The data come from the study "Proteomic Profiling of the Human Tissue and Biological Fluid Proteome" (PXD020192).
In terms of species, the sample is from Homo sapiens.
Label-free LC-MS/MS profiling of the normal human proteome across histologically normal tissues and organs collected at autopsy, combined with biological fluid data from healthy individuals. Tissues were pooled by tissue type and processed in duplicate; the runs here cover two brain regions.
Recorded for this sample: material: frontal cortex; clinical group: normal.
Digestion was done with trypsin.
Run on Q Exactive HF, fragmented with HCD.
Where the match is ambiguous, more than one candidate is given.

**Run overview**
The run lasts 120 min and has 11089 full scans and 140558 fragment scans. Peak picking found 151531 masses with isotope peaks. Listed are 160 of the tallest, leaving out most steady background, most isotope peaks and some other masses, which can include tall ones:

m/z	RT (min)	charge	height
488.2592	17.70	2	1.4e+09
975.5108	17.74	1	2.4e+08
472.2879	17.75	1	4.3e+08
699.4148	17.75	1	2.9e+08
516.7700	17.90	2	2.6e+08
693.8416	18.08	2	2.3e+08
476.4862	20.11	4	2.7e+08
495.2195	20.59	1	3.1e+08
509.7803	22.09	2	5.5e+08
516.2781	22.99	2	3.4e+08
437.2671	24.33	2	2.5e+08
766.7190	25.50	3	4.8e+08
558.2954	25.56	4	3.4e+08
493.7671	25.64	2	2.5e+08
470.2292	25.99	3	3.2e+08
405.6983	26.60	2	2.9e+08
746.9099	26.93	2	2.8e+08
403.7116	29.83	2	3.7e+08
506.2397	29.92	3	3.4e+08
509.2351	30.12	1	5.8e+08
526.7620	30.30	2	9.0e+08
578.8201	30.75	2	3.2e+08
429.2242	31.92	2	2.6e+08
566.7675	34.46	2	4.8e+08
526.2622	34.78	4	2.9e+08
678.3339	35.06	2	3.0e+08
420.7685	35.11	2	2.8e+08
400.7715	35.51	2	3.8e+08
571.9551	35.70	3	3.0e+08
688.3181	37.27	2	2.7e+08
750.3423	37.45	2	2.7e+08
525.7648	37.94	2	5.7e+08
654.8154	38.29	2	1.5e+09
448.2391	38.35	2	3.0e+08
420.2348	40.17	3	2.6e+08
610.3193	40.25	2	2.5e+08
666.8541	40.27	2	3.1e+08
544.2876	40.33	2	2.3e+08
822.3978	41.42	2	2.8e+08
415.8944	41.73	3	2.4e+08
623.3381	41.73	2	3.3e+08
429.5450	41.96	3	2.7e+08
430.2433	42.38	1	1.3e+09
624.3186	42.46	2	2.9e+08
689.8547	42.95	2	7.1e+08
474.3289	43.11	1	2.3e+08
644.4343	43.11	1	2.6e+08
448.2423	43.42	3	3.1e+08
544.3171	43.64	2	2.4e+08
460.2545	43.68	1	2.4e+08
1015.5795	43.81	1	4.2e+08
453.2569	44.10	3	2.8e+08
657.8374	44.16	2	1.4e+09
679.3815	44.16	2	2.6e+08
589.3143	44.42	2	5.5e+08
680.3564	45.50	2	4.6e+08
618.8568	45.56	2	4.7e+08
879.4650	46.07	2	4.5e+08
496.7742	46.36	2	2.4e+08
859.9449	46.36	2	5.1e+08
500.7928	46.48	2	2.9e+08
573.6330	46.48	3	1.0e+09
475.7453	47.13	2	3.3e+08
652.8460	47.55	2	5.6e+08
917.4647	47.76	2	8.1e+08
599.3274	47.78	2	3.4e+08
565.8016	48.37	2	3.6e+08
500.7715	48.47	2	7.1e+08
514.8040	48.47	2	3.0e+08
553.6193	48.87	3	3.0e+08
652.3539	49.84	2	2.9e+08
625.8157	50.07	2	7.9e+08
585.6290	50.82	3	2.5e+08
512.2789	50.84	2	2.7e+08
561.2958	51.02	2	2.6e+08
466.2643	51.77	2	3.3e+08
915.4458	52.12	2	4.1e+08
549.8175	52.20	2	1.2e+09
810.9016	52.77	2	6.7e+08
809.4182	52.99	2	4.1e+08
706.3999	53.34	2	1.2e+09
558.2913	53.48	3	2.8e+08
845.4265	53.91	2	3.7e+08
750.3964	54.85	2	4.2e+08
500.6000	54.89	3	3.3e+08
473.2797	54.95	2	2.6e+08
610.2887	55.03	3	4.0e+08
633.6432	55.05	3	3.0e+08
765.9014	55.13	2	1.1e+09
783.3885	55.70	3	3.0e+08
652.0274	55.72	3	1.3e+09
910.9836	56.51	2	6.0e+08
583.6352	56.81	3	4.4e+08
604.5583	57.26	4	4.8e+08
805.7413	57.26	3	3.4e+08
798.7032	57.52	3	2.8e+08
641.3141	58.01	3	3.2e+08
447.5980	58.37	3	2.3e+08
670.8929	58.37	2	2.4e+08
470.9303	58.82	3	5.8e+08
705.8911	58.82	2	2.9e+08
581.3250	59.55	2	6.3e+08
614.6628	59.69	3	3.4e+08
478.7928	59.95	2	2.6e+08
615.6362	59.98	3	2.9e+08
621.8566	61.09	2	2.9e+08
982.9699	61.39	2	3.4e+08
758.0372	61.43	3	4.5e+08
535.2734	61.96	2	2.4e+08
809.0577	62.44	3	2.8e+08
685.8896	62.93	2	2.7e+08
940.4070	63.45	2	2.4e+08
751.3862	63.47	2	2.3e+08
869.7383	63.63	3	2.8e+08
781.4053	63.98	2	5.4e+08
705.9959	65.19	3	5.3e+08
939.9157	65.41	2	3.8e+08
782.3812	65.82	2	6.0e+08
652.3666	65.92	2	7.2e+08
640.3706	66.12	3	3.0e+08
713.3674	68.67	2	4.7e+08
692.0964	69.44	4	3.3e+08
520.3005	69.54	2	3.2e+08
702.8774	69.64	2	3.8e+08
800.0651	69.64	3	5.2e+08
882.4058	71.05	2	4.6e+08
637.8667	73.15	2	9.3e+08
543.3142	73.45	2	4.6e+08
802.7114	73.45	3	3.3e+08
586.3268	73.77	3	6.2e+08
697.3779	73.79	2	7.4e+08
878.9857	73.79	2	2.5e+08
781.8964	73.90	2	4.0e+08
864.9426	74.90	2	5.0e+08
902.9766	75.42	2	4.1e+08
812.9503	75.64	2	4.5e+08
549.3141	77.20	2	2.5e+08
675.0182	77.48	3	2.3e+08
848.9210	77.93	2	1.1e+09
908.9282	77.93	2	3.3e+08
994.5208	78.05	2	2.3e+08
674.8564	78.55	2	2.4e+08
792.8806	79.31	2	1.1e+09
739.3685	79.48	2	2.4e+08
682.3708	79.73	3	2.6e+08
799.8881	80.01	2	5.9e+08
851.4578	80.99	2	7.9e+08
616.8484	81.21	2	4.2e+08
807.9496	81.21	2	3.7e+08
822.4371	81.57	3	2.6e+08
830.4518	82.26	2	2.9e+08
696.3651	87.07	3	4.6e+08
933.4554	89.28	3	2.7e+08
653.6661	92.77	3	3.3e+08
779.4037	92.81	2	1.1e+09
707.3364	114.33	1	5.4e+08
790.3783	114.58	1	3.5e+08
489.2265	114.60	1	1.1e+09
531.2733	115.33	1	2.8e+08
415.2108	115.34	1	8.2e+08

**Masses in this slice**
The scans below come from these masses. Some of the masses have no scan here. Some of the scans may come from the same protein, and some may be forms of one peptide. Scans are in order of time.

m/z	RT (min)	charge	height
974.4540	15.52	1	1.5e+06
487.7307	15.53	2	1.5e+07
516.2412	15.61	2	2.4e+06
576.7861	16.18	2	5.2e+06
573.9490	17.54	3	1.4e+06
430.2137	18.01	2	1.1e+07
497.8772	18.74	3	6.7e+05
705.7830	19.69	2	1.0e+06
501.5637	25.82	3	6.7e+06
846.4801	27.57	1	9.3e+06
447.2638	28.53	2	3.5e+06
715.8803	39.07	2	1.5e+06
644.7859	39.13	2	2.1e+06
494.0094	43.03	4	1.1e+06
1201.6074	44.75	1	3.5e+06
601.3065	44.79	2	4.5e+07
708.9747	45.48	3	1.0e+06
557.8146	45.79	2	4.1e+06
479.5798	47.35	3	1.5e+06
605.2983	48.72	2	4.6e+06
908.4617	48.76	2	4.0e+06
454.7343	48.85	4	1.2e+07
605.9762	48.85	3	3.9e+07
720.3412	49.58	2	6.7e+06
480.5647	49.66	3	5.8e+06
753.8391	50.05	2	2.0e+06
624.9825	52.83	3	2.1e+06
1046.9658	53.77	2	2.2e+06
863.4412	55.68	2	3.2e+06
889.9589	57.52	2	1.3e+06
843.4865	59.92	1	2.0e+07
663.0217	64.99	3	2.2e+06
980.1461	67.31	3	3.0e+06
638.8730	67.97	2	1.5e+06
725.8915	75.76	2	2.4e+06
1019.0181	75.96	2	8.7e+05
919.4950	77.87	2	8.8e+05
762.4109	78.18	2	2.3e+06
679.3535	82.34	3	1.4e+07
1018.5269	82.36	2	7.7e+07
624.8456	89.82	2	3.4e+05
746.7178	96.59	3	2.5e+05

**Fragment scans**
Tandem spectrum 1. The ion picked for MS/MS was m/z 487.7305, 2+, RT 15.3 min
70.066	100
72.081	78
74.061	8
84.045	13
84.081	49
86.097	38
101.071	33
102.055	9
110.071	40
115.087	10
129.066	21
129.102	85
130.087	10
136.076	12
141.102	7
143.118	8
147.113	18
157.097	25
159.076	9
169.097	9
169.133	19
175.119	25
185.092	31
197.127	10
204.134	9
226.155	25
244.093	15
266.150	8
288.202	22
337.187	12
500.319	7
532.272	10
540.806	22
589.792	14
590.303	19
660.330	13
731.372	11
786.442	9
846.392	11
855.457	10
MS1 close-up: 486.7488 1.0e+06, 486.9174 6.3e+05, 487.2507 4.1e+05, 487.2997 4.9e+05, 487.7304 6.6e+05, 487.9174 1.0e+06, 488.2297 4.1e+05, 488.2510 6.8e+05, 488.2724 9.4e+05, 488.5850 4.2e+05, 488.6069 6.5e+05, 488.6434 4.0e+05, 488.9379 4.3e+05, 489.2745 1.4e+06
Annotated peaks:
ion	m/z
y1	175.119
y2	288.202
y4	532.272
y5	660.330
y6	731.372
y7	846.392
b2	129.066
b3	244.093
a2	101.071
immonium E-H2O	84.045
immonium L/I	86.097
immonium E	102.055
Sequences that fit:
1) GADAQEDLR, 99%

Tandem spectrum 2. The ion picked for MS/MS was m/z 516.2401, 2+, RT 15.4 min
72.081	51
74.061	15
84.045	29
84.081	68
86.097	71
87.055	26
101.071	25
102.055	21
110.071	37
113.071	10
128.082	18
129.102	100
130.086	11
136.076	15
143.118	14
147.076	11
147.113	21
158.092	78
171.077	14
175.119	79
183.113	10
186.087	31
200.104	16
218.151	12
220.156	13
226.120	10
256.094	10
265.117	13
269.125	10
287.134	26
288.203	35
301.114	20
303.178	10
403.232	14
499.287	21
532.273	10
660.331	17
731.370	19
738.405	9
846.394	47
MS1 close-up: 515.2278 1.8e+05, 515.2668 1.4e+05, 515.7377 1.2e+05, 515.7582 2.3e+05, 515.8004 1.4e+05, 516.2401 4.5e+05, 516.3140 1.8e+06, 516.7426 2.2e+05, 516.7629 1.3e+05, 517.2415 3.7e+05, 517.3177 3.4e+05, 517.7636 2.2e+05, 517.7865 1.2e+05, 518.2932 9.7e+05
Against scan 1, the neutral mass is about 57.02 Da heavier. The peaks in common include that scan's y1, y2, y4, y5, y6 and y7. Moved by the same mass: scan 1's b2 to 186.087, b3 to 301.114.
Annotated peaks:
ion	m/z
y1	175.119
y2	288.203
y3	403.232
y4	532.273
y5	660.331
y6	731.370
y7	846.394
b2	186.087
b3	301.114
a1	87.055
a2	158.092
internal-AQ	200.104
immonium E-H2O	84.045
immonium L/I	86.097
immonium Q	101.071
immonium E	102.055
Sequences that fit:
1) (+57.02)-GADAQEDLR, 60%

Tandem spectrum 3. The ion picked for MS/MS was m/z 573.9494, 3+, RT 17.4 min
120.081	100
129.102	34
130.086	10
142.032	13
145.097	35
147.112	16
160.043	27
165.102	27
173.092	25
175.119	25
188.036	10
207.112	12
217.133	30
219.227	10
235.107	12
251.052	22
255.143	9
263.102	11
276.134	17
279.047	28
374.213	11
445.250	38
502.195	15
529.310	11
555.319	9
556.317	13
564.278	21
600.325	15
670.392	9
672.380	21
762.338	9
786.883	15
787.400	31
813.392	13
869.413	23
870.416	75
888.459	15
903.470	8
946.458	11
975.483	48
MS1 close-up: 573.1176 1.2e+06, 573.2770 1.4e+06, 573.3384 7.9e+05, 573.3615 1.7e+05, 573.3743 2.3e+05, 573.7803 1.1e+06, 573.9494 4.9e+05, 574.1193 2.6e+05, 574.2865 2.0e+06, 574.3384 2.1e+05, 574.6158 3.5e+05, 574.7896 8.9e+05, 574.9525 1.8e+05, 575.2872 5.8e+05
Annotated peaks:
ion	m/z
y1	175.119
y7	670.392
y12^2	600.325
y15^2	786.883
b2	263.102
a2	235.107
immonium F	120.081
Sequences that fit:
1) FDEETAN(+0.98)NKGGKGPVR, 35%
2) FDEETANN(+0.98)KGGKGPVR, 35%

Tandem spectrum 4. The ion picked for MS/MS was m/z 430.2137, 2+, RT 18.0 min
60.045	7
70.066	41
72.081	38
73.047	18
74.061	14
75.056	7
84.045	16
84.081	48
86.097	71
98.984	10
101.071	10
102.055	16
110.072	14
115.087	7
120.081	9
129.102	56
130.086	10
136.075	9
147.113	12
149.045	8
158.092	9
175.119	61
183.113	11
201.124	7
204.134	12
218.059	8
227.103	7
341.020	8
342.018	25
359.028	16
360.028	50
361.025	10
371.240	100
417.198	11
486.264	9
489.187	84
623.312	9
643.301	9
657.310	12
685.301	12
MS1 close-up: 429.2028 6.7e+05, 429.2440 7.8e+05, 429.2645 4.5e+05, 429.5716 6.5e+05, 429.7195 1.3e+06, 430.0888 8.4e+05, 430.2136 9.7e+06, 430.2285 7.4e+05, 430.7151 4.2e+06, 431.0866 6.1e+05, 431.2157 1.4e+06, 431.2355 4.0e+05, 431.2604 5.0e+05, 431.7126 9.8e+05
Annotated peaks:
ion	m/z
y1	175.119
y3	371.240
y4	486.264
b2	218.059
b4	489.187
y1-NH3	158.092
immonium P	70.066
immonium V	72.081
Sequences that fit:
1) GC(+57.02)RDPVR, 90%

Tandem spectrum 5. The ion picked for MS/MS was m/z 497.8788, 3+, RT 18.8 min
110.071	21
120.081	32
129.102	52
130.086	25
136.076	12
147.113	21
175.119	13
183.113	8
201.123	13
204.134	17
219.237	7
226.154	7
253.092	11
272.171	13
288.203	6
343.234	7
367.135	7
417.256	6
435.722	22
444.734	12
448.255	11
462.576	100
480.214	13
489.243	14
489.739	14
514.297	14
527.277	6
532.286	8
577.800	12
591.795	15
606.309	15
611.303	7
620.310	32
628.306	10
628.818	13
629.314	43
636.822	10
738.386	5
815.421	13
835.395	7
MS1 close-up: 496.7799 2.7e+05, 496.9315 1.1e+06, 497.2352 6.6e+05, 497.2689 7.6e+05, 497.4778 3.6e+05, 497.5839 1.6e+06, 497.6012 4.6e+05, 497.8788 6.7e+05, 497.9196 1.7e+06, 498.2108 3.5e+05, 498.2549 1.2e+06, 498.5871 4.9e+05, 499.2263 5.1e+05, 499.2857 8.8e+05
Annotated peaks:
ion	m/z
y1	175.119
y4	417.256
y5	532.286
y8	835.395
immonium F	120.081
immonium Y	136.076
Sequences that fit:
1) FGEYC(+57.02)SSEN(+0.98)GKGR, 65%

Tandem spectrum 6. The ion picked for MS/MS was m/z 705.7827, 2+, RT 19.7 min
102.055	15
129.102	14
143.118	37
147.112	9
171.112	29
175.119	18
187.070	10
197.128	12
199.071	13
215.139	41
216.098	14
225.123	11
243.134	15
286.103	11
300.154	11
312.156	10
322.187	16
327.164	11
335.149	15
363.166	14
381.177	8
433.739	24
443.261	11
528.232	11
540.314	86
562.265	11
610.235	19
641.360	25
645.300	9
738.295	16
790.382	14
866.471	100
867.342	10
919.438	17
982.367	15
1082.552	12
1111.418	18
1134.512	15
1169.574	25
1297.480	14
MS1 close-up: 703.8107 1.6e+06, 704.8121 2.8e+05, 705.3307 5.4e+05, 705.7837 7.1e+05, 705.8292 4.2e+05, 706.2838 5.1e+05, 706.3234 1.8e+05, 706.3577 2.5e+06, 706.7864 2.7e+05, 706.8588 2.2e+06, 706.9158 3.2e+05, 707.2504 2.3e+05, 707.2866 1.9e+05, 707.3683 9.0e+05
Annotated peaks:
ion	m/z
y1	175.119
y2	335.149
y4	610.235
y5	738.295
y6	867.342
y7	982.367
y8	1111.418
y10	1297.480
b2	171.112
b3	300.154
a2	143.118
immonium E	102.055
Sequences that fit:
1) LGEEDEQGW(+31.99)C(+57.02)R, 90%

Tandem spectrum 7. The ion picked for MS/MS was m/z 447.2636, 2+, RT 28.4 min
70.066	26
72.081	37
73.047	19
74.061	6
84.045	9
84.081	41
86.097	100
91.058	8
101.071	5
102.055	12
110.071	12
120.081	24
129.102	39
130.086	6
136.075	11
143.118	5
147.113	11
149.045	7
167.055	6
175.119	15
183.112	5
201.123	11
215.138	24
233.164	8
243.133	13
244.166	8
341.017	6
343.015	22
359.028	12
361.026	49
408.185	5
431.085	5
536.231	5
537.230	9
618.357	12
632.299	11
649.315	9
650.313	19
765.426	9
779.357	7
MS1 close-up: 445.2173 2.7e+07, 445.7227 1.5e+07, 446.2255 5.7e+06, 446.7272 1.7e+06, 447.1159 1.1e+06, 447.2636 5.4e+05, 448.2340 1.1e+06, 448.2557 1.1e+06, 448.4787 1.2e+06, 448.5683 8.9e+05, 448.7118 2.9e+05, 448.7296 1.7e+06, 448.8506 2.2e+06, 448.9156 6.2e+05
Annotated peaks:
ion	m/z
y1	175.119
y7	765.426
b6	618.357
immonium T	74.061
immonium K-NH3	84.081
immonium L/I	86.097
immonium F	120.081
Sequences that fit:
1) KFSLAATR, 90%

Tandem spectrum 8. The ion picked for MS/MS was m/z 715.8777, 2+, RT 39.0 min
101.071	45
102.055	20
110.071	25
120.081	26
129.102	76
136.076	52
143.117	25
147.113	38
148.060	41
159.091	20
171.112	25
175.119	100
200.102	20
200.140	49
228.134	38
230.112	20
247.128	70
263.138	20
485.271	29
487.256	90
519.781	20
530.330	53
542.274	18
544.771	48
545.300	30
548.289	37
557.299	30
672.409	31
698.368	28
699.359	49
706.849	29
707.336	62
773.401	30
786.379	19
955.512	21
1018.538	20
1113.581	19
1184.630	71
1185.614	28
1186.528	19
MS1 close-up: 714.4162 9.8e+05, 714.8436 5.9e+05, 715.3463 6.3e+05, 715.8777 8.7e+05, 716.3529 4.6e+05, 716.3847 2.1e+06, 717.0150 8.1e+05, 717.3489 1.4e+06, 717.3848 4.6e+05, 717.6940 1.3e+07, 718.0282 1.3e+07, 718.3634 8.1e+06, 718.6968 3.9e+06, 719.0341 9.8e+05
Annotated peaks:
ion	m/z
y1	148.060
y2	247.128
b2	200.140
b5	485.271
b10	955.512
b12	1113.581
b12^2	557.299
b13	1184.630
b11-H2O^2	519.781
b12-H2O^2	548.289
internal-GVA	228.134
internal-ATG	230.112
immonium E	102.055
Sequences that fit:
1) KAEGVALTNATGAVE, 90%

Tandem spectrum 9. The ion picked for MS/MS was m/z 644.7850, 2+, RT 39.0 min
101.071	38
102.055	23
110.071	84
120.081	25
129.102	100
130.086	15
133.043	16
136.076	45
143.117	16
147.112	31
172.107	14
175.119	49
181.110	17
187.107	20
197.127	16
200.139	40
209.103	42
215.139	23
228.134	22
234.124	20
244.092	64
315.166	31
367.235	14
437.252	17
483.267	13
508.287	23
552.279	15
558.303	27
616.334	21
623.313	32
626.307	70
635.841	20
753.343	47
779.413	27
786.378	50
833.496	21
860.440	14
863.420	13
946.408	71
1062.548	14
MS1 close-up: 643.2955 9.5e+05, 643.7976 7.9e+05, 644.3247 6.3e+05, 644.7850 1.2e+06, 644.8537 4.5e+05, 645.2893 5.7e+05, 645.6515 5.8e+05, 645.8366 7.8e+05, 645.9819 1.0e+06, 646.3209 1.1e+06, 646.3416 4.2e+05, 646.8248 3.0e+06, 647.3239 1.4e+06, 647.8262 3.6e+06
Annotated peaks:
ion	m/z
y1	175.119
y3	437.252
y4	552.279
y5	623.313
y6	786.378
y7	946.408
b3	244.092
a2	101.071
immonium C(cam)	133.043
immonium Y	136.076
Sequences that fit:
1) AGDVC(+57.02)YADVYR, 99%

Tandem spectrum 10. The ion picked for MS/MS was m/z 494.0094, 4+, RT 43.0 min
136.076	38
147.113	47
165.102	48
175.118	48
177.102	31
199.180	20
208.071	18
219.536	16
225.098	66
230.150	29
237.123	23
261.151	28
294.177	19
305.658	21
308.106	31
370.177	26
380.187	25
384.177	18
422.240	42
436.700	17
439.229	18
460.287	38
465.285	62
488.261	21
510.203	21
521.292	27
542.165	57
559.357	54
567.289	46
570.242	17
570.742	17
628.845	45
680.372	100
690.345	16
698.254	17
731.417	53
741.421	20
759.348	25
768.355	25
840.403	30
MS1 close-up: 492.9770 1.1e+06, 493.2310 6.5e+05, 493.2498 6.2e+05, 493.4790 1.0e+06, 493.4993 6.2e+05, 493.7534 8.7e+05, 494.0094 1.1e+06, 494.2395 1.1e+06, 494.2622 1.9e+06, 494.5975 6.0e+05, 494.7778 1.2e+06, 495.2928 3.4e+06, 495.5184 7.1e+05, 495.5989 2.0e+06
Annotated peaks: no ion series assigned
Sequences that fit: unassigned

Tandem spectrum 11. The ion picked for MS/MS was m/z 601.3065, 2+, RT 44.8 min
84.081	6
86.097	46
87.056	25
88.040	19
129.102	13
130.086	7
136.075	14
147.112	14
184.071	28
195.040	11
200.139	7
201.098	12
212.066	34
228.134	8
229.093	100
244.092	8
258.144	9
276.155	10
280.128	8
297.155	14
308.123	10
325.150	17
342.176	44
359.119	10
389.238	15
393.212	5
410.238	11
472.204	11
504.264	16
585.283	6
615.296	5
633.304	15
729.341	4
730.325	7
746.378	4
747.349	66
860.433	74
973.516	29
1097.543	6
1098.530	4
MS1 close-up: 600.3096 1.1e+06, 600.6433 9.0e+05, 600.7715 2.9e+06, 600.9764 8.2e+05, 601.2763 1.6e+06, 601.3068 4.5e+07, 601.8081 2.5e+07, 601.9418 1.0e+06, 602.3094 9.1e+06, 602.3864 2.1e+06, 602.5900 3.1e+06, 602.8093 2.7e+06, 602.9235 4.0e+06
Annotated peaks:
ion	m/z
y1	147.112
y2	276.155
y3	389.238
y4	504.264
y5	633.304
y6	747.349
y7	860.433
y8	973.516
b2	229.093
b3	342.176
y1-H2O	129.102
y1-NH3	130.086
y2-H2O	258.144
y5-H2O	615.296
y6-H2O	729.341
y6-NH3	730.325
b2-NH3	212.066
b3-NH3	325.150
a1	87.056
a2	201.098
internal-NL-CO	200.139
internal-NL	228.134
internal-NE	244.092
internal-NED	359.119
internal-LNED	472.204
immonium K-NH3	84.081
immonium L/I	86.097
immonium D	88.040
Sequences that fit:
1) NNLLNEDLEK, 99%

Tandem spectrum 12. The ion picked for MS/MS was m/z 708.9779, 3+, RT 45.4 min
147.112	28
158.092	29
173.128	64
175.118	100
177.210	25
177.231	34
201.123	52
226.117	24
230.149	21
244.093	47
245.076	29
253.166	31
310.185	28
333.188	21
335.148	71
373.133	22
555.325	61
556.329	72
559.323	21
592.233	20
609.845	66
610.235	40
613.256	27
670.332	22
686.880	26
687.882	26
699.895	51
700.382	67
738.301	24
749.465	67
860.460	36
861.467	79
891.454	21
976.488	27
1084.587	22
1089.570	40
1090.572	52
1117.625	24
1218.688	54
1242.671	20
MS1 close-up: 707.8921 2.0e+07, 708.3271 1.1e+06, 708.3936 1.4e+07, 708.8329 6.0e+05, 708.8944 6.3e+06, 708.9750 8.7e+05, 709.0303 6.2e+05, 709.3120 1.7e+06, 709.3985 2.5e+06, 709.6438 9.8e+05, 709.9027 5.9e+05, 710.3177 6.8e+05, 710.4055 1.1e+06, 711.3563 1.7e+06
Annotated peaks:
ion	m/z
y1	175.118
y2	335.148
y4	610.235
y5	738.301
b3	244.093
b4	373.133
y1-NH3	158.092
Sequences that fit:
1) AGDELTKLGEEDEQGW(+31.99)C(+57.02)R, 40%

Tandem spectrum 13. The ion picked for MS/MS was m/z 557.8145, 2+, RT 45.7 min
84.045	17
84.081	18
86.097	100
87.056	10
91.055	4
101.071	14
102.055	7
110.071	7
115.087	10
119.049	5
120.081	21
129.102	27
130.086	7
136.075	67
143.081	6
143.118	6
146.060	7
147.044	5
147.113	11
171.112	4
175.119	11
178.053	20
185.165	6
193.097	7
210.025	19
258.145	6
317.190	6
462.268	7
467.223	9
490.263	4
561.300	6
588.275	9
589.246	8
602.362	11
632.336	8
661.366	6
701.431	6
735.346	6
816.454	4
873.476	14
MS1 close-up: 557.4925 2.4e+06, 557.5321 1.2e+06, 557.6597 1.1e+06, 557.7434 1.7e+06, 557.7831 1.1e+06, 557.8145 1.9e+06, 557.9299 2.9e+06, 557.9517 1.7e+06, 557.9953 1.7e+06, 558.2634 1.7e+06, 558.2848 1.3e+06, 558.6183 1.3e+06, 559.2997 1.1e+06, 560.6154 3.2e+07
Annotated peaks:
ion	m/z
y1	147.113
y5	602.362
y6	701.431
y7	816.454
y8	873.476
y1-H2O	129.102
y1-NH3	130.086
a2	101.071
immonium E-H2O	84.045
immonium K-NH3	84.081
immonium L/I	86.097
immonium E	102.055
Sequences that fit:
1) AGLGDVAEVRK, 95%

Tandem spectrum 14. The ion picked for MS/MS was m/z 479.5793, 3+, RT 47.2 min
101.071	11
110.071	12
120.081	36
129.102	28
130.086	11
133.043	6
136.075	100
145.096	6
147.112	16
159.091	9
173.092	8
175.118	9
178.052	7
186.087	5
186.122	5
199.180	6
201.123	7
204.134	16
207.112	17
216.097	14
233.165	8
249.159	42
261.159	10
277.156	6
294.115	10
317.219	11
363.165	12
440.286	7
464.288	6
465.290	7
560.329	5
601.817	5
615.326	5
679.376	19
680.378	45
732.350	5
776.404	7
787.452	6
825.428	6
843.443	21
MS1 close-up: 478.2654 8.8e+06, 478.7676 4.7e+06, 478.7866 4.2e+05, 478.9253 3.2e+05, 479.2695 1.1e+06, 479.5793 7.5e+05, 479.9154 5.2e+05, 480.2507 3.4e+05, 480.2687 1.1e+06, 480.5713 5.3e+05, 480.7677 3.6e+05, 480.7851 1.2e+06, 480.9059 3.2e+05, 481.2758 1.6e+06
Annotated peaks:
ion	m/z
y1	175.118
y4	560.329
y6	776.404
y10^2	601.817
a2	207.112
immonium Q	101.071
immonium Y	136.075
immonium W	159.091
Sequences that fit:
1) AYGQQLTDWAKR, 90%

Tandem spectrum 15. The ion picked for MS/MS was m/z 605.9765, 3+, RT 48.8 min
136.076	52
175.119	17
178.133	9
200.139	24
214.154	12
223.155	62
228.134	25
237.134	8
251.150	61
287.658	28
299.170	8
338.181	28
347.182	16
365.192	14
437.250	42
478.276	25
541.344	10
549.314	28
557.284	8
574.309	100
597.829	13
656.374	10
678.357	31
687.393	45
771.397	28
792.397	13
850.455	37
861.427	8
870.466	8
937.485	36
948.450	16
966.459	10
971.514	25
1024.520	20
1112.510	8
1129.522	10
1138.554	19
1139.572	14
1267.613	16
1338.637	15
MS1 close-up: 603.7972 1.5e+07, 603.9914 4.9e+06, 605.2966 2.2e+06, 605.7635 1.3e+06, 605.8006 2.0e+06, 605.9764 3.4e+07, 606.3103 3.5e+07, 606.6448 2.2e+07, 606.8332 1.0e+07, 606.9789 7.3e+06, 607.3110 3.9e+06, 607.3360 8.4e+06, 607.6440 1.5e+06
Annotated peaks:
ion	m/z
y1	175.119
y2	338.181
y3	437.250
y4	574.309
y4^2	287.658
y5	687.393
y6	850.455
y7	937.485
y8	1024.520
y9	1138.554
y10	1267.613
y11	1338.637
b2	251.150
b3	365.192
b4	478.276
b5	549.314
b6	678.357
b7	792.397
b9	966.459
b10	1129.522
y4-NH3	557.284
b3-H2O	347.182
b8-H2O	861.427
b9-H2O	948.450
a2	223.155
internal-LN-CO	200.139
internal-LN	228.134
internal-HV	237.134
internal-NLA	299.170
immonium Y	136.076
Sequences that fit:
1) HLNLAENSSYIHVYR, 99%

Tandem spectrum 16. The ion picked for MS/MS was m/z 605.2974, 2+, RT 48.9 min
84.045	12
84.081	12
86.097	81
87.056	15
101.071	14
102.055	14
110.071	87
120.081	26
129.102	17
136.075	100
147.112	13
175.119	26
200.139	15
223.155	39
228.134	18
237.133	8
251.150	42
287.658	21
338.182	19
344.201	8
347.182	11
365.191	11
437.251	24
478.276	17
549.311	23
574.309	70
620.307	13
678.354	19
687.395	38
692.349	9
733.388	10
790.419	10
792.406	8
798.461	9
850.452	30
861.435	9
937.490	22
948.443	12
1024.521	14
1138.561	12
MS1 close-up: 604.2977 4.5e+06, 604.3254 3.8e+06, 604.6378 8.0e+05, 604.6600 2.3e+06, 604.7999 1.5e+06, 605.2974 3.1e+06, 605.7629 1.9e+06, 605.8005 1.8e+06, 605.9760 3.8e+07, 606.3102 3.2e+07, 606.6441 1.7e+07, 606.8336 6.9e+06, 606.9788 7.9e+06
Annotated peaks:
ion	m/z
y1	147.112
y5	620.307
y6	733.388
y7	861.435
y1-H2O	129.102
y2-H2O	200.139
immonium Q-NH3	84.045
immonium K-NH3	84.081
immonium L/I	86.097
immonium Q	101.071
immonium Y	136.075
Sequences that fit:
1) YGQQLTDWAK, 85%

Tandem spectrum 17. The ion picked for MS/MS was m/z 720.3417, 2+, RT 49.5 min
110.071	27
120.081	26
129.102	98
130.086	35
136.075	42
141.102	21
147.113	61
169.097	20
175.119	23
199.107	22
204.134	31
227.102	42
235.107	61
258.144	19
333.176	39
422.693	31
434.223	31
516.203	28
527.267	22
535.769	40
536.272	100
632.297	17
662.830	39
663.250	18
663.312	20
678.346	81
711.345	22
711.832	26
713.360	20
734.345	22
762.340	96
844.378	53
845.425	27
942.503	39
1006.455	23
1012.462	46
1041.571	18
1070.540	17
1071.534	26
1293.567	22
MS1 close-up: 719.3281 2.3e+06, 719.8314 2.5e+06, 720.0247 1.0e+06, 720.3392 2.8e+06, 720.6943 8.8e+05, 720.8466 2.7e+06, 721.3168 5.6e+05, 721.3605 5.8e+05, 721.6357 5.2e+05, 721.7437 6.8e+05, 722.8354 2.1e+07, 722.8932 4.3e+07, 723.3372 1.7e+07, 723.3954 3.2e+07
Annotated peaks:
ion	m/z
y1	147.113
y3	333.176
y4	434.223
y6	678.346
y11^2	662.830
b4	516.203
b6	762.340
b8	1006.455
b11	1293.567
y1-H2O	129.102
y1-NH3	130.086
y2-H2O	258.144
a6	734.345
p-NH3^2	711.832
immonium F	120.081
Sequences that fit:
1) DREDFVPFTGEK, 99%

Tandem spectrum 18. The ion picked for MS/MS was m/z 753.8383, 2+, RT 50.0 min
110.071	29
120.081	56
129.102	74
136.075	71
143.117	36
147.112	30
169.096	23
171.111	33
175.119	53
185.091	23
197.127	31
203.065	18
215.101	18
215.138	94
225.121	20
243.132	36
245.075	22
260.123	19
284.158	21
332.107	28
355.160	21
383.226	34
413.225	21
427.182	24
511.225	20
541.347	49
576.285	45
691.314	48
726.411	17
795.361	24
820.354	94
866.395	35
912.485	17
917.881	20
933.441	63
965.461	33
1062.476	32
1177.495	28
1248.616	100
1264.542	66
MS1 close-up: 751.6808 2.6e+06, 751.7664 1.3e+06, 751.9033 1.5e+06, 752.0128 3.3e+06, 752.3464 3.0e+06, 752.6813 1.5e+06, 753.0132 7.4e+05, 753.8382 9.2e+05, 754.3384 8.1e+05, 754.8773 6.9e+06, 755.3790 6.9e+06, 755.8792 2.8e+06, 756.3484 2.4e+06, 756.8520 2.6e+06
Annotated peaks:
ion	m/z
y1	175.119
y3	413.225
y4	576.285
y5	691.314
y6	820.354
y7	933.441
y8	1062.476
y9	1177.495
y10	1264.542
b2	243.132
b2-H2O	225.121
b4-H2O	427.182
a2	215.138
internal-SD	203.065
internal-DE	245.075
internal-SDE	332.107
immonium H	110.071
immonium Y	136.075
Sequences that fit:
1) ELSDEIEDYTHR, 99%

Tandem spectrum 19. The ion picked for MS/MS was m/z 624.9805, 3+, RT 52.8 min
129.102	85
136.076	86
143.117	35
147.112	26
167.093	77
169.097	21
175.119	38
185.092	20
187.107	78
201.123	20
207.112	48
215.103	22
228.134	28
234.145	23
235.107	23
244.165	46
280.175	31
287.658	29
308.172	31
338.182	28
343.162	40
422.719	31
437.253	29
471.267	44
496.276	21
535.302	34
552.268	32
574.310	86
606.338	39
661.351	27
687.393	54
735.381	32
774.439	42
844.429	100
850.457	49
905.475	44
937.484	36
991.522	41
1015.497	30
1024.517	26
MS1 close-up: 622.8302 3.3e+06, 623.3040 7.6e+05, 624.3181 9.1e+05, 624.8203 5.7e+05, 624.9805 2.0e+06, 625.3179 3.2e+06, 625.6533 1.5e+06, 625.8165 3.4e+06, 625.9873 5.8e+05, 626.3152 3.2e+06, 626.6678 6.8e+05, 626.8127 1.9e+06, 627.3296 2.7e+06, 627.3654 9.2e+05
Annotated peaks:
ion	m/z
y1	175.119
y2	338.182
y3	437.253
y4	574.310
y4^2	287.658
y5	687.393
y6	850.457
y7	937.484
y8	1024.517
b2	308.172
b4	535.302
b5	606.338
b6	735.381
a1	167.093
a2	280.175
internal-LN	228.134
immonium Y	136.076
Sequences that fit:
1) H(+57.02)LNLAENSSYIHVYR, 45%
2) (+57.02)-HLNLAENSSYIHVYR, 25%

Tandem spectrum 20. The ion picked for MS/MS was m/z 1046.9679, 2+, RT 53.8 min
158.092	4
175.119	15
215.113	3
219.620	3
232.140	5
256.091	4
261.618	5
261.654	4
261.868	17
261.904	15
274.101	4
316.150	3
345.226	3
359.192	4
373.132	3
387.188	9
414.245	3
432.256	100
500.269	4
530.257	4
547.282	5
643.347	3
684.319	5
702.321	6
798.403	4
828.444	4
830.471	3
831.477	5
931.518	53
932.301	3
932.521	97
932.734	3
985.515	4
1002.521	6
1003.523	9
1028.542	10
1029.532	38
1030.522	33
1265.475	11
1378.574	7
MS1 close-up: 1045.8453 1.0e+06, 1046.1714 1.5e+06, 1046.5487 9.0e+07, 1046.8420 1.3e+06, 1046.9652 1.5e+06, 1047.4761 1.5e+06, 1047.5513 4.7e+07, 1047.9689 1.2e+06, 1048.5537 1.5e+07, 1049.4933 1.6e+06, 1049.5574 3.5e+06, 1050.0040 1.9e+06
Annotated peaks:
ion	m/z
y1	175.119
y10	1265.475
y11	1378.574
b4	373.132
b8	828.444
y1-NH3	158.092
Sequences that fit:
1) AGDELTKLGEEDEQGWC(+57.02)R, 60%

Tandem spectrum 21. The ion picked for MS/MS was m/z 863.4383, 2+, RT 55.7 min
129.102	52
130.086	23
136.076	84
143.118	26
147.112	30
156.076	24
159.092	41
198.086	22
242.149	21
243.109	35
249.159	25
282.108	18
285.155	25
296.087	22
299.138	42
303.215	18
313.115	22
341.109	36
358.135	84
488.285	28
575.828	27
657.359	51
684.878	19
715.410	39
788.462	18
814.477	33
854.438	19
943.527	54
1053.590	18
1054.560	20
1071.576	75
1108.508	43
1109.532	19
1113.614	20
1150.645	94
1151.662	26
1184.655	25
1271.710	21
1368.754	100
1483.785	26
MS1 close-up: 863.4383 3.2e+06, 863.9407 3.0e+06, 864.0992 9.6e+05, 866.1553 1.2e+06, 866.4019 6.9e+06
Annotated peaks:
ion	m/z
y1	147.112
y4	488.285
y6	715.410
y7	814.477
y8	943.527
y9	1071.576
y10	1184.655
y11	1271.710
y12	1368.754
y12^2	684.878
y13	1483.785
b2	243.109
b3	358.135
y1-H2O	129.102
y1-NH3	130.086
y9-H2O	1053.590
y9-NH3	1054.560
b3-NH3	341.109
b10-NH3	1108.508
p-H2O^2	854.438
internal-LQ	242.149
Sequences that fit:
1) (+57.02)-ANDPSLQEVNLNNIK, 50%

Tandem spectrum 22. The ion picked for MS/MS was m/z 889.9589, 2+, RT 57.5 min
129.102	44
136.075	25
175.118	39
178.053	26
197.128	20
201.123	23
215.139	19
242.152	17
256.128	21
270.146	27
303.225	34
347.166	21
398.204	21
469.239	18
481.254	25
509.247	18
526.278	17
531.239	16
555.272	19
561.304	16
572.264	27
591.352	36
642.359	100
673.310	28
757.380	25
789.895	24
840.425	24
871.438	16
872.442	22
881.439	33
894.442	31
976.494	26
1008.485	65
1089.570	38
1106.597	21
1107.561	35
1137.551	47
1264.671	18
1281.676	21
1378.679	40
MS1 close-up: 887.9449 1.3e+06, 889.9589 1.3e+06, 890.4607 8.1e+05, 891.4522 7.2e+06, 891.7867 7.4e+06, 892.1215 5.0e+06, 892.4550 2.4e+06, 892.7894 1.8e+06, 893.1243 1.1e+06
Annotated peaks:
ion	m/z
y1	175.118
y3	347.166
y6	642.359
y7	757.380
y8	894.442
y9	1008.485
y10	1107.561
y13	1378.679
y15^2	789.895
y16^2	840.425
b2	201.123
b11	1137.551
b3-H2O	270.146
b6-H2O	555.272
p-NH3^2	881.439
internal-PV	197.128
Sequences that fit:
1) VTSIGDVVNHDPVVGDR, 99%

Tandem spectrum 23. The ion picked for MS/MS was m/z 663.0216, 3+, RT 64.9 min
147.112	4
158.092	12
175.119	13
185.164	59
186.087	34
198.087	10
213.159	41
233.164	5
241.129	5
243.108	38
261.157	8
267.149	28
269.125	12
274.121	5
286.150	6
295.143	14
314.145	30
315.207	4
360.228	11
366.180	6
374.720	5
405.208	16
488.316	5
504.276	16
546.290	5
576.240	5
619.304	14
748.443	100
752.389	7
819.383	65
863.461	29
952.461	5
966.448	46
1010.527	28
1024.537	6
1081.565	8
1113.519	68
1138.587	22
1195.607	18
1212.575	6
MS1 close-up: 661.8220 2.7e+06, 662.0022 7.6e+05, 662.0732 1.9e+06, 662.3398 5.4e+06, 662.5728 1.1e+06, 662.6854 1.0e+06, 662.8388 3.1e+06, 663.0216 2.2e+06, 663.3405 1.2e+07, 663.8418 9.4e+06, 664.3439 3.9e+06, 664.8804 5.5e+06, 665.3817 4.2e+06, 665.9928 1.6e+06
Annotated peaks: no ion series assigned
Sequences that fit: not identified

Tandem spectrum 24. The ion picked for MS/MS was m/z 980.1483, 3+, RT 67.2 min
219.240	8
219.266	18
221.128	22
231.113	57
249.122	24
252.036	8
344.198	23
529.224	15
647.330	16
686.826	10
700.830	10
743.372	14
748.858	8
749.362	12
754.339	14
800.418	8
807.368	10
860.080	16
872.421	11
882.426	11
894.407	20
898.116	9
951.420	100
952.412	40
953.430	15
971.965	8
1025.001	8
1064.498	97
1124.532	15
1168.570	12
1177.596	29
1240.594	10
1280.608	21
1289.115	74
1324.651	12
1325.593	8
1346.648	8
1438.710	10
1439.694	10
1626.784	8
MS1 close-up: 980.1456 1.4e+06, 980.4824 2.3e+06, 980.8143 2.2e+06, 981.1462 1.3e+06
Annotated peaks:
ion	m/z
y6	647.330
y7	807.368
y8	894.407
y9	951.420
y10	1064.498
y11	1177.596
y12	1324.651
y13	1438.710
y19^2	1025.001
y22^2	1168.570
y24^2	1240.594
y25^2	1289.115
b2	249.122
y25-NH3^2	1280.608
b2-H2O	231.113
b3-H2O	344.198
b8-H2O	743.372
b9-H2O	872.421
a2	221.128
internal-PGSGTE	529.224
Sequences that fit:
1) FTLPGSGTEGPAKQENFILGSC(+57.02)GTDQVK, 90%

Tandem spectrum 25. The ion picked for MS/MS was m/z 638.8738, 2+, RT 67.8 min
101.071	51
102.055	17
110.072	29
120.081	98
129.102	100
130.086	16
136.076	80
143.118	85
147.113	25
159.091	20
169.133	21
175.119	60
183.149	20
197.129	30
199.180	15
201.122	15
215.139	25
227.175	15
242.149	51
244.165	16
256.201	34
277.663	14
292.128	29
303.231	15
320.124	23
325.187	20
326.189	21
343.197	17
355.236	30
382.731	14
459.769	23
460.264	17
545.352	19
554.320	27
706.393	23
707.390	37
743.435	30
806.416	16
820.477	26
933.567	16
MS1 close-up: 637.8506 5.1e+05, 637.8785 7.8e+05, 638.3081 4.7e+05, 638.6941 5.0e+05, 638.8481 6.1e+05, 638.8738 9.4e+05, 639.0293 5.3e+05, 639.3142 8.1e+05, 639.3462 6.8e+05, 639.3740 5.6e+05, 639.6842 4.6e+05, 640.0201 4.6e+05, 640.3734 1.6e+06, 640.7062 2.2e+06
Annotated peaks:
ion	m/z
y1	175.119
y4	545.352
b3	242.149
b4	355.236
y6-NH3	806.416
a2	101.071
immonium Y	136.076
Sequences that fit:
1) GALLVYDITRR, 70%

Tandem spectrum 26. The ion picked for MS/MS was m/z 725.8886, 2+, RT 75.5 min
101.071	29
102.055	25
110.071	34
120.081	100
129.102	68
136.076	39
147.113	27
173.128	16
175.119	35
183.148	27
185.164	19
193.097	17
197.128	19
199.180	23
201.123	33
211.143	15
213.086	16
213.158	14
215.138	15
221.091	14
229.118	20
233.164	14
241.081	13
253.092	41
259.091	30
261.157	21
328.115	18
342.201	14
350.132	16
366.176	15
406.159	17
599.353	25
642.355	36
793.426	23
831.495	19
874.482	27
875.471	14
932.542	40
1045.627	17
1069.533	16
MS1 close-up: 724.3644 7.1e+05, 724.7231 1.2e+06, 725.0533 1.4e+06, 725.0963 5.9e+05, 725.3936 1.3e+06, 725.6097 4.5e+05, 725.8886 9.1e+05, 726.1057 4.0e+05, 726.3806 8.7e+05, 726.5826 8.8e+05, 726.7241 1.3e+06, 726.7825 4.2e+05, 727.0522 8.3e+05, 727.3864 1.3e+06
Annotated peaks:
ion	m/z
y1	147.113
y7	831.495
y8	932.542
y9	1045.627
b2	259.091
b3	406.159
y1-H2O	129.102
b2-H2O	241.081
a1	102.055
immonium Q	101.071
immonium F	120.081
Sequences that fit:
1) EEFLTDLSQLKK, 80%

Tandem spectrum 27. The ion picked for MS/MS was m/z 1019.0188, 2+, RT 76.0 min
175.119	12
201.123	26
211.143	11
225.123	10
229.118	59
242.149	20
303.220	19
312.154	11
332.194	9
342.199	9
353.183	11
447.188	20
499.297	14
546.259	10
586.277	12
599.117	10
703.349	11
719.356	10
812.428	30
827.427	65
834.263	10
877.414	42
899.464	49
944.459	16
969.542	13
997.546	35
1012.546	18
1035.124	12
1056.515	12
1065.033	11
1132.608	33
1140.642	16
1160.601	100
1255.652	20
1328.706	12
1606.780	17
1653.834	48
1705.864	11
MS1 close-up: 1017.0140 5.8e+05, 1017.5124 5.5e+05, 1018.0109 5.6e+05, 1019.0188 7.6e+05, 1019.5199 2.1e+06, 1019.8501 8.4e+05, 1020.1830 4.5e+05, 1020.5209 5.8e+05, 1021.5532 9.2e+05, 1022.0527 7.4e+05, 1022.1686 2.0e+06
Annotated peaks:
ion	m/z
y8	877.414
b8	827.427
b10	997.546
b11	1160.601
b13	1328.706
b15	1606.780
b16	1705.864
b18-H2O^2	944.459
a10	969.542
a11	1132.608
internal-YPAN(+0.98)	447.188
Sequences that fit:
1) GRLDSGQLGLYPAN(+0.98)YVEAI, 85%

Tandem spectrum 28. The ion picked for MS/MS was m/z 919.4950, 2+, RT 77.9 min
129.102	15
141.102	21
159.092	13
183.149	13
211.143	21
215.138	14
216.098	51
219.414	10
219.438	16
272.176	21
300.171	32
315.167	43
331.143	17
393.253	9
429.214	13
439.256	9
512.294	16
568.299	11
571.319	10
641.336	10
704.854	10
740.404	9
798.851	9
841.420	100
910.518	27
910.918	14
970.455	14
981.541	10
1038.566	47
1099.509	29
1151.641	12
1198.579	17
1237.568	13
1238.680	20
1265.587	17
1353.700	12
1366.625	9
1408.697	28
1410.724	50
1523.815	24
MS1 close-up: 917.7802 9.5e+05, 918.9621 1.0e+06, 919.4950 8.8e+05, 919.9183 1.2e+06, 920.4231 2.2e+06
Annotated peaks:
ion	m/z
y4	512.294
y5	641.336
y6	740.404
y8	910.518
y9	981.541
y10	1038.566
y11	1151.641
y12	1238.680
y13	1353.700
y14	1410.724
y15	1523.815
b2	216.098
b3	315.167
Sequences that fit:
1) TNVLGDSLGAGIVEHLSR, 99%

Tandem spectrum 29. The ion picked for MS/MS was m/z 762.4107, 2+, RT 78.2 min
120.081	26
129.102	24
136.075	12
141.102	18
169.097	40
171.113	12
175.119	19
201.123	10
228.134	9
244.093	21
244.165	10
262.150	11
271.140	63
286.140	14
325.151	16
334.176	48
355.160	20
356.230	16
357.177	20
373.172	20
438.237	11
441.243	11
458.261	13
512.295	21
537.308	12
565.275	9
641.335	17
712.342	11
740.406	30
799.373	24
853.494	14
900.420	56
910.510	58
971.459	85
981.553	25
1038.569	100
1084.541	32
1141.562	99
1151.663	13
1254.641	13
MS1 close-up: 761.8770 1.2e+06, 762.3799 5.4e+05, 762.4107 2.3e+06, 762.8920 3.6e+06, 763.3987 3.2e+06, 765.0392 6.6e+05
Against scan 28, this peptide measures about 314.17 Da lighter. Recurring here: that scan's y4, y5, y6, y8, y9, y10 and y11.
Annotated peaks:
ion	m/z
y1	175.119
y2	262.150
y4	512.295
y5	641.335
y6	740.406
y7	853.494
y8	910.510
y9	981.553
y10	1038.569
y11	1151.663
b2	171.113
b3	286.140
b4	373.172
b4-H2O	355.160
Sequences that fit:
1) LGDSLGAGIVEHLSR, 99%

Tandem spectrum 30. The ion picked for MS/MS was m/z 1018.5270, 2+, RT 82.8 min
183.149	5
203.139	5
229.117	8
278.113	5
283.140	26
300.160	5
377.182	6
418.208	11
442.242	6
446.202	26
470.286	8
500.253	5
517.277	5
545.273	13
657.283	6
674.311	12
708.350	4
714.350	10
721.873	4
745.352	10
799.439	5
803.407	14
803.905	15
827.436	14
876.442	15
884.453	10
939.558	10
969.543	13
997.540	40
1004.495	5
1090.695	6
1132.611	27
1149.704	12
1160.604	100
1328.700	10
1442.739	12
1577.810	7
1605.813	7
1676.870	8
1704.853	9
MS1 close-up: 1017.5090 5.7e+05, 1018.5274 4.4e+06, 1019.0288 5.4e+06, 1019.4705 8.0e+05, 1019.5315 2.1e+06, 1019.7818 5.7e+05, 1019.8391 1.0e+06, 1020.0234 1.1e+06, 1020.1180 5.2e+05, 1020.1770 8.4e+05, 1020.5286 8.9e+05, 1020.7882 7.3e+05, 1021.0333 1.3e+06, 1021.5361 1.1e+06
Against scan 27, the neutral mass is about 0.98 Da lighter. Recurring here: that scan's b8, b10, b11 and b13. Shifted by that mass: scan 27's b15 to 1605.813, b16 to 1704.853, y8 to 876.442.
Annotated peaks:
ion	m/z
y2	203.139
y6	708.350
y8	876.442
b4	442.242
b7	714.350
b8	827.436
b9	884.453
b10	997.540
b11	1160.604
b13	1328.700
b14	1442.739
b14^2	721.873
b15	1605.813
b15^2	803.407
b16	1704.853
a8	799.439
a10	969.543
a11	1132.611
a15	1577.810
a16	1676.870
internal-LD	229.117
internal-NY	278.113
internal-PAN	283.140
internal-NYV	377.182
internal-YPAN	446.202
internal-PANYV	545.273
internal-PANYVE	674.311
b15^2 13C	803.905
Sequences that fit:
1) GRLDSGQLGLYPANYVEAI, 99%

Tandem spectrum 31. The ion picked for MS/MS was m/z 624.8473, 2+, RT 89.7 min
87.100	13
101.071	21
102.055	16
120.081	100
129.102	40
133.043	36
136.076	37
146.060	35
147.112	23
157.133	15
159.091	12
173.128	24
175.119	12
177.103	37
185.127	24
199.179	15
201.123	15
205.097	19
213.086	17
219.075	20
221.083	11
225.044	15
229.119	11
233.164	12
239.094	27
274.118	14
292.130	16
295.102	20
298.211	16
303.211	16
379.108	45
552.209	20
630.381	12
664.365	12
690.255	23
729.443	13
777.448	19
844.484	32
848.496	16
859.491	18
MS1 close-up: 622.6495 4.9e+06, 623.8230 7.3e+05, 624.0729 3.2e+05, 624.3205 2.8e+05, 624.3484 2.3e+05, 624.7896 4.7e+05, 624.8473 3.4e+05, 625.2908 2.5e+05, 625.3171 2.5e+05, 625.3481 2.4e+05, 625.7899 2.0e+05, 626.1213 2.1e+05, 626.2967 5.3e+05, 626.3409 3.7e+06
Annotated peaks:
ion	m/z
y1	147.112
y6	630.381
y7	729.443
y8	844.484
b2	205.097
b3	292.130
y1-H2O	129.102
y2-NH3	201.123
b3-H2O	274.118
a2	177.103
immonium F	120.081
Sequences that fit:
1) GFSIDVLDALAK, 99%

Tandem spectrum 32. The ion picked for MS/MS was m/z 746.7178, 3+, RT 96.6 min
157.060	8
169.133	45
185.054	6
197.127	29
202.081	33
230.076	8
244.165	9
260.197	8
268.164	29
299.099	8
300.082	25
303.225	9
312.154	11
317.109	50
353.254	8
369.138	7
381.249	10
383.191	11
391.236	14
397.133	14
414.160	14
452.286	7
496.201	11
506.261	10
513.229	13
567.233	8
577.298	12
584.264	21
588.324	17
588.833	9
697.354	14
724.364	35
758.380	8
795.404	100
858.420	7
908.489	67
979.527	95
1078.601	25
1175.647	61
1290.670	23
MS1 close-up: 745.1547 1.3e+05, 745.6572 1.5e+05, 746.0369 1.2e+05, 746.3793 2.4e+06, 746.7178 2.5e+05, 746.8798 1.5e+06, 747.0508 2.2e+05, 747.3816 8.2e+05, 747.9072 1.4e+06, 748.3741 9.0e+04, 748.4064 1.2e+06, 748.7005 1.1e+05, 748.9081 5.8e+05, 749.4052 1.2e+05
Annotated peaks:
ion	m/z
y2	260.197
y3	391.236
y4	506.261
y5	577.298
y6	724.364
y7	795.404
y8	908.489
y9	979.527
y10	1078.601
y11	1175.647
y11^2	588.324
y12	1290.670
internal-PV-CO	169.133
internal-PV	197.127
internal-SN	202.081
internal-ND	230.076
internal-PVA	268.164
internal-SND-H2O	299.099
internal-DPV	312.154
internal-SND	317.109
internal-PVAI	381.249
internal-DPVA	383.191
internal-SNDP	414.160
internal-PVAIA	452.286
Sequences that fit:
1) FSLAATRSNDPVAIAFADMLK, 90%

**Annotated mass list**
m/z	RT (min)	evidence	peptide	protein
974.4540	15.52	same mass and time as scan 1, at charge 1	GADAQEDLR	PACSIN1
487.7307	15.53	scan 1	GADAQEDLR	PACSIN1
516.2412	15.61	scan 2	(+57.02)-GADAQEDLR (uncertain)	PACSIN1, if the peptide is right
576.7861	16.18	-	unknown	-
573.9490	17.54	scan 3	FDEETAN(+0.98)NKGGKGPVR (only a guess)	TMOD2, if the peptide is right
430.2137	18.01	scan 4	GC(+57.02)RDPVR	PYGB (or a close relative)
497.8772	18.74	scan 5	FGEYC(+57.02)SSEN(+0.98)GKGR (uncertain)	KIAA0513, if the peptide is right
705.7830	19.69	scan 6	LGEEDEQGW(+31.99)C(+57.02)R	PACSIN1
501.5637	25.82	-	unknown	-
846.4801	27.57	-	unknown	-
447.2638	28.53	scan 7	KFSLAATR	TMOD2
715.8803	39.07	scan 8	KAEGVALTNATGAVE	PACSIN1
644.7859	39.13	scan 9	AGDVC(+57.02)YADVYR	SRSF1
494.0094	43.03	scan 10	unknown	-
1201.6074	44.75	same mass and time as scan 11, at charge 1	NNLLNEDLEK	PACSIN1
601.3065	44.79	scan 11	NNLLNEDLEK	PACSIN1
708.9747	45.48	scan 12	AGDELTKLGEEDEQGW(+31.99)C(+57.02)R (only a guess)	PACSIN1, if the peptide is right
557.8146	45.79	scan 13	AGLGDVAEVRK	PYGB
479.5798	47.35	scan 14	AYGQQLTDWAKR	PACSIN1
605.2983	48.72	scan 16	YGQQLTDWAK	PACSIN1
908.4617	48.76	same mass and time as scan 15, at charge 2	HLNLAENSSYIHVYR	PACSIN1
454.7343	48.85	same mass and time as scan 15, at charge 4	HLNLAENSSYIHVYR	PACSIN1
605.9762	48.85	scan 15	HLNLAENSSYIHVYR	PACSIN1
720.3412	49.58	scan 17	DREDFVPFTGEK	TMOD2
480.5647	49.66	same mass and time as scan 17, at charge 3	DREDFVPFTGEK	TMOD2
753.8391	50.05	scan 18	ELSDEIEDYTHR	SCAI
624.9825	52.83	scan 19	H(+57.02)LNLAENSSYIHVYR (only a guess)	PACSIN1, if the peptide is right
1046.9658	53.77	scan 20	AGDELTKLGEEDEQGWC(+57.02)R (uncertain)	PACSIN1, if the peptide is right
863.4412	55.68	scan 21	(+57.02)-ANDPSLQEVNLNNIK (uncertain)	TMOD2, if the peptide is right
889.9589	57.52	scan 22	VTSIGDVVNHDPVVGDR	PYGB
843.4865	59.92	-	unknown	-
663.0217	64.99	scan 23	unknown	-
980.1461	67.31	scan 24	FTLPGSGTEGPAKQENFILGSC(+57.02)GTDQVK	ROGDI
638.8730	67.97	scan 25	GALLVYDITRR (uncertain)	RAB2A (or a close relative), if the peptide is right
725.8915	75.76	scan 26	EEFLTDLSQLKK (uncertain)	PYGB, if the peptide is right
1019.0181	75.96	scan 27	GRLDSGQLGLYPAN(+0.98)YVEAI	PACSIN1
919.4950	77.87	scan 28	TNVLGDSLGAGIVEHLSR	SLC1A3
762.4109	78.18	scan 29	LGDSLGAGIVEHLSR	SLC1A3
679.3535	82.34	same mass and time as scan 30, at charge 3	GRLDSGQLGLYPANYVEAI	PACSIN1
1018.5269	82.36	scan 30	GRLDSGQLGLYPANYVEAI	PACSIN1
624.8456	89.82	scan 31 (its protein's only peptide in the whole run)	GFSIDVLDALAK	GRID1 (rests on one peptide)
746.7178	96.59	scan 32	FSLAATRSNDPVAIAFADMLK	TMOD2

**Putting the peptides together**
- Scans 1, 6, 8, 11, 14, 15, 16, 27 and 30: 8 peptides of Protein kinase C and casein kinase substrate in neurons protein 1 (PACSIN1, Q9BY11). These scans cover residues 55-66, 103-112, 255-269, 277-285, 322-336 and 415-444 of its 444 residues. Scans 2, 12, 19 and 20 may belong here too.
- Scans 4, 13 and 22: 3 peptides of Glycogen phosphorylase, brain form (PYGB, P11216). These scans cover residues 20-30, 318-324 and 624-640 of its 843 residues. 1 of the peptides could also come from a close relative. Scan 26 may belong here too.
- Scans 7, 17 and 32: 3 peptides of Tropomodulin-2 (TMOD2, Q9NZR1). These scans cover residues 82-93 and 230-251 of its 351 residues. Scans 3 and 21 may belong here too.
- Scans 28 and 29: 2 peptides of Excitatory amino acid transporter 1 (SLC1A3, P43003). These scans cover residues 482-499 of its 542 residues.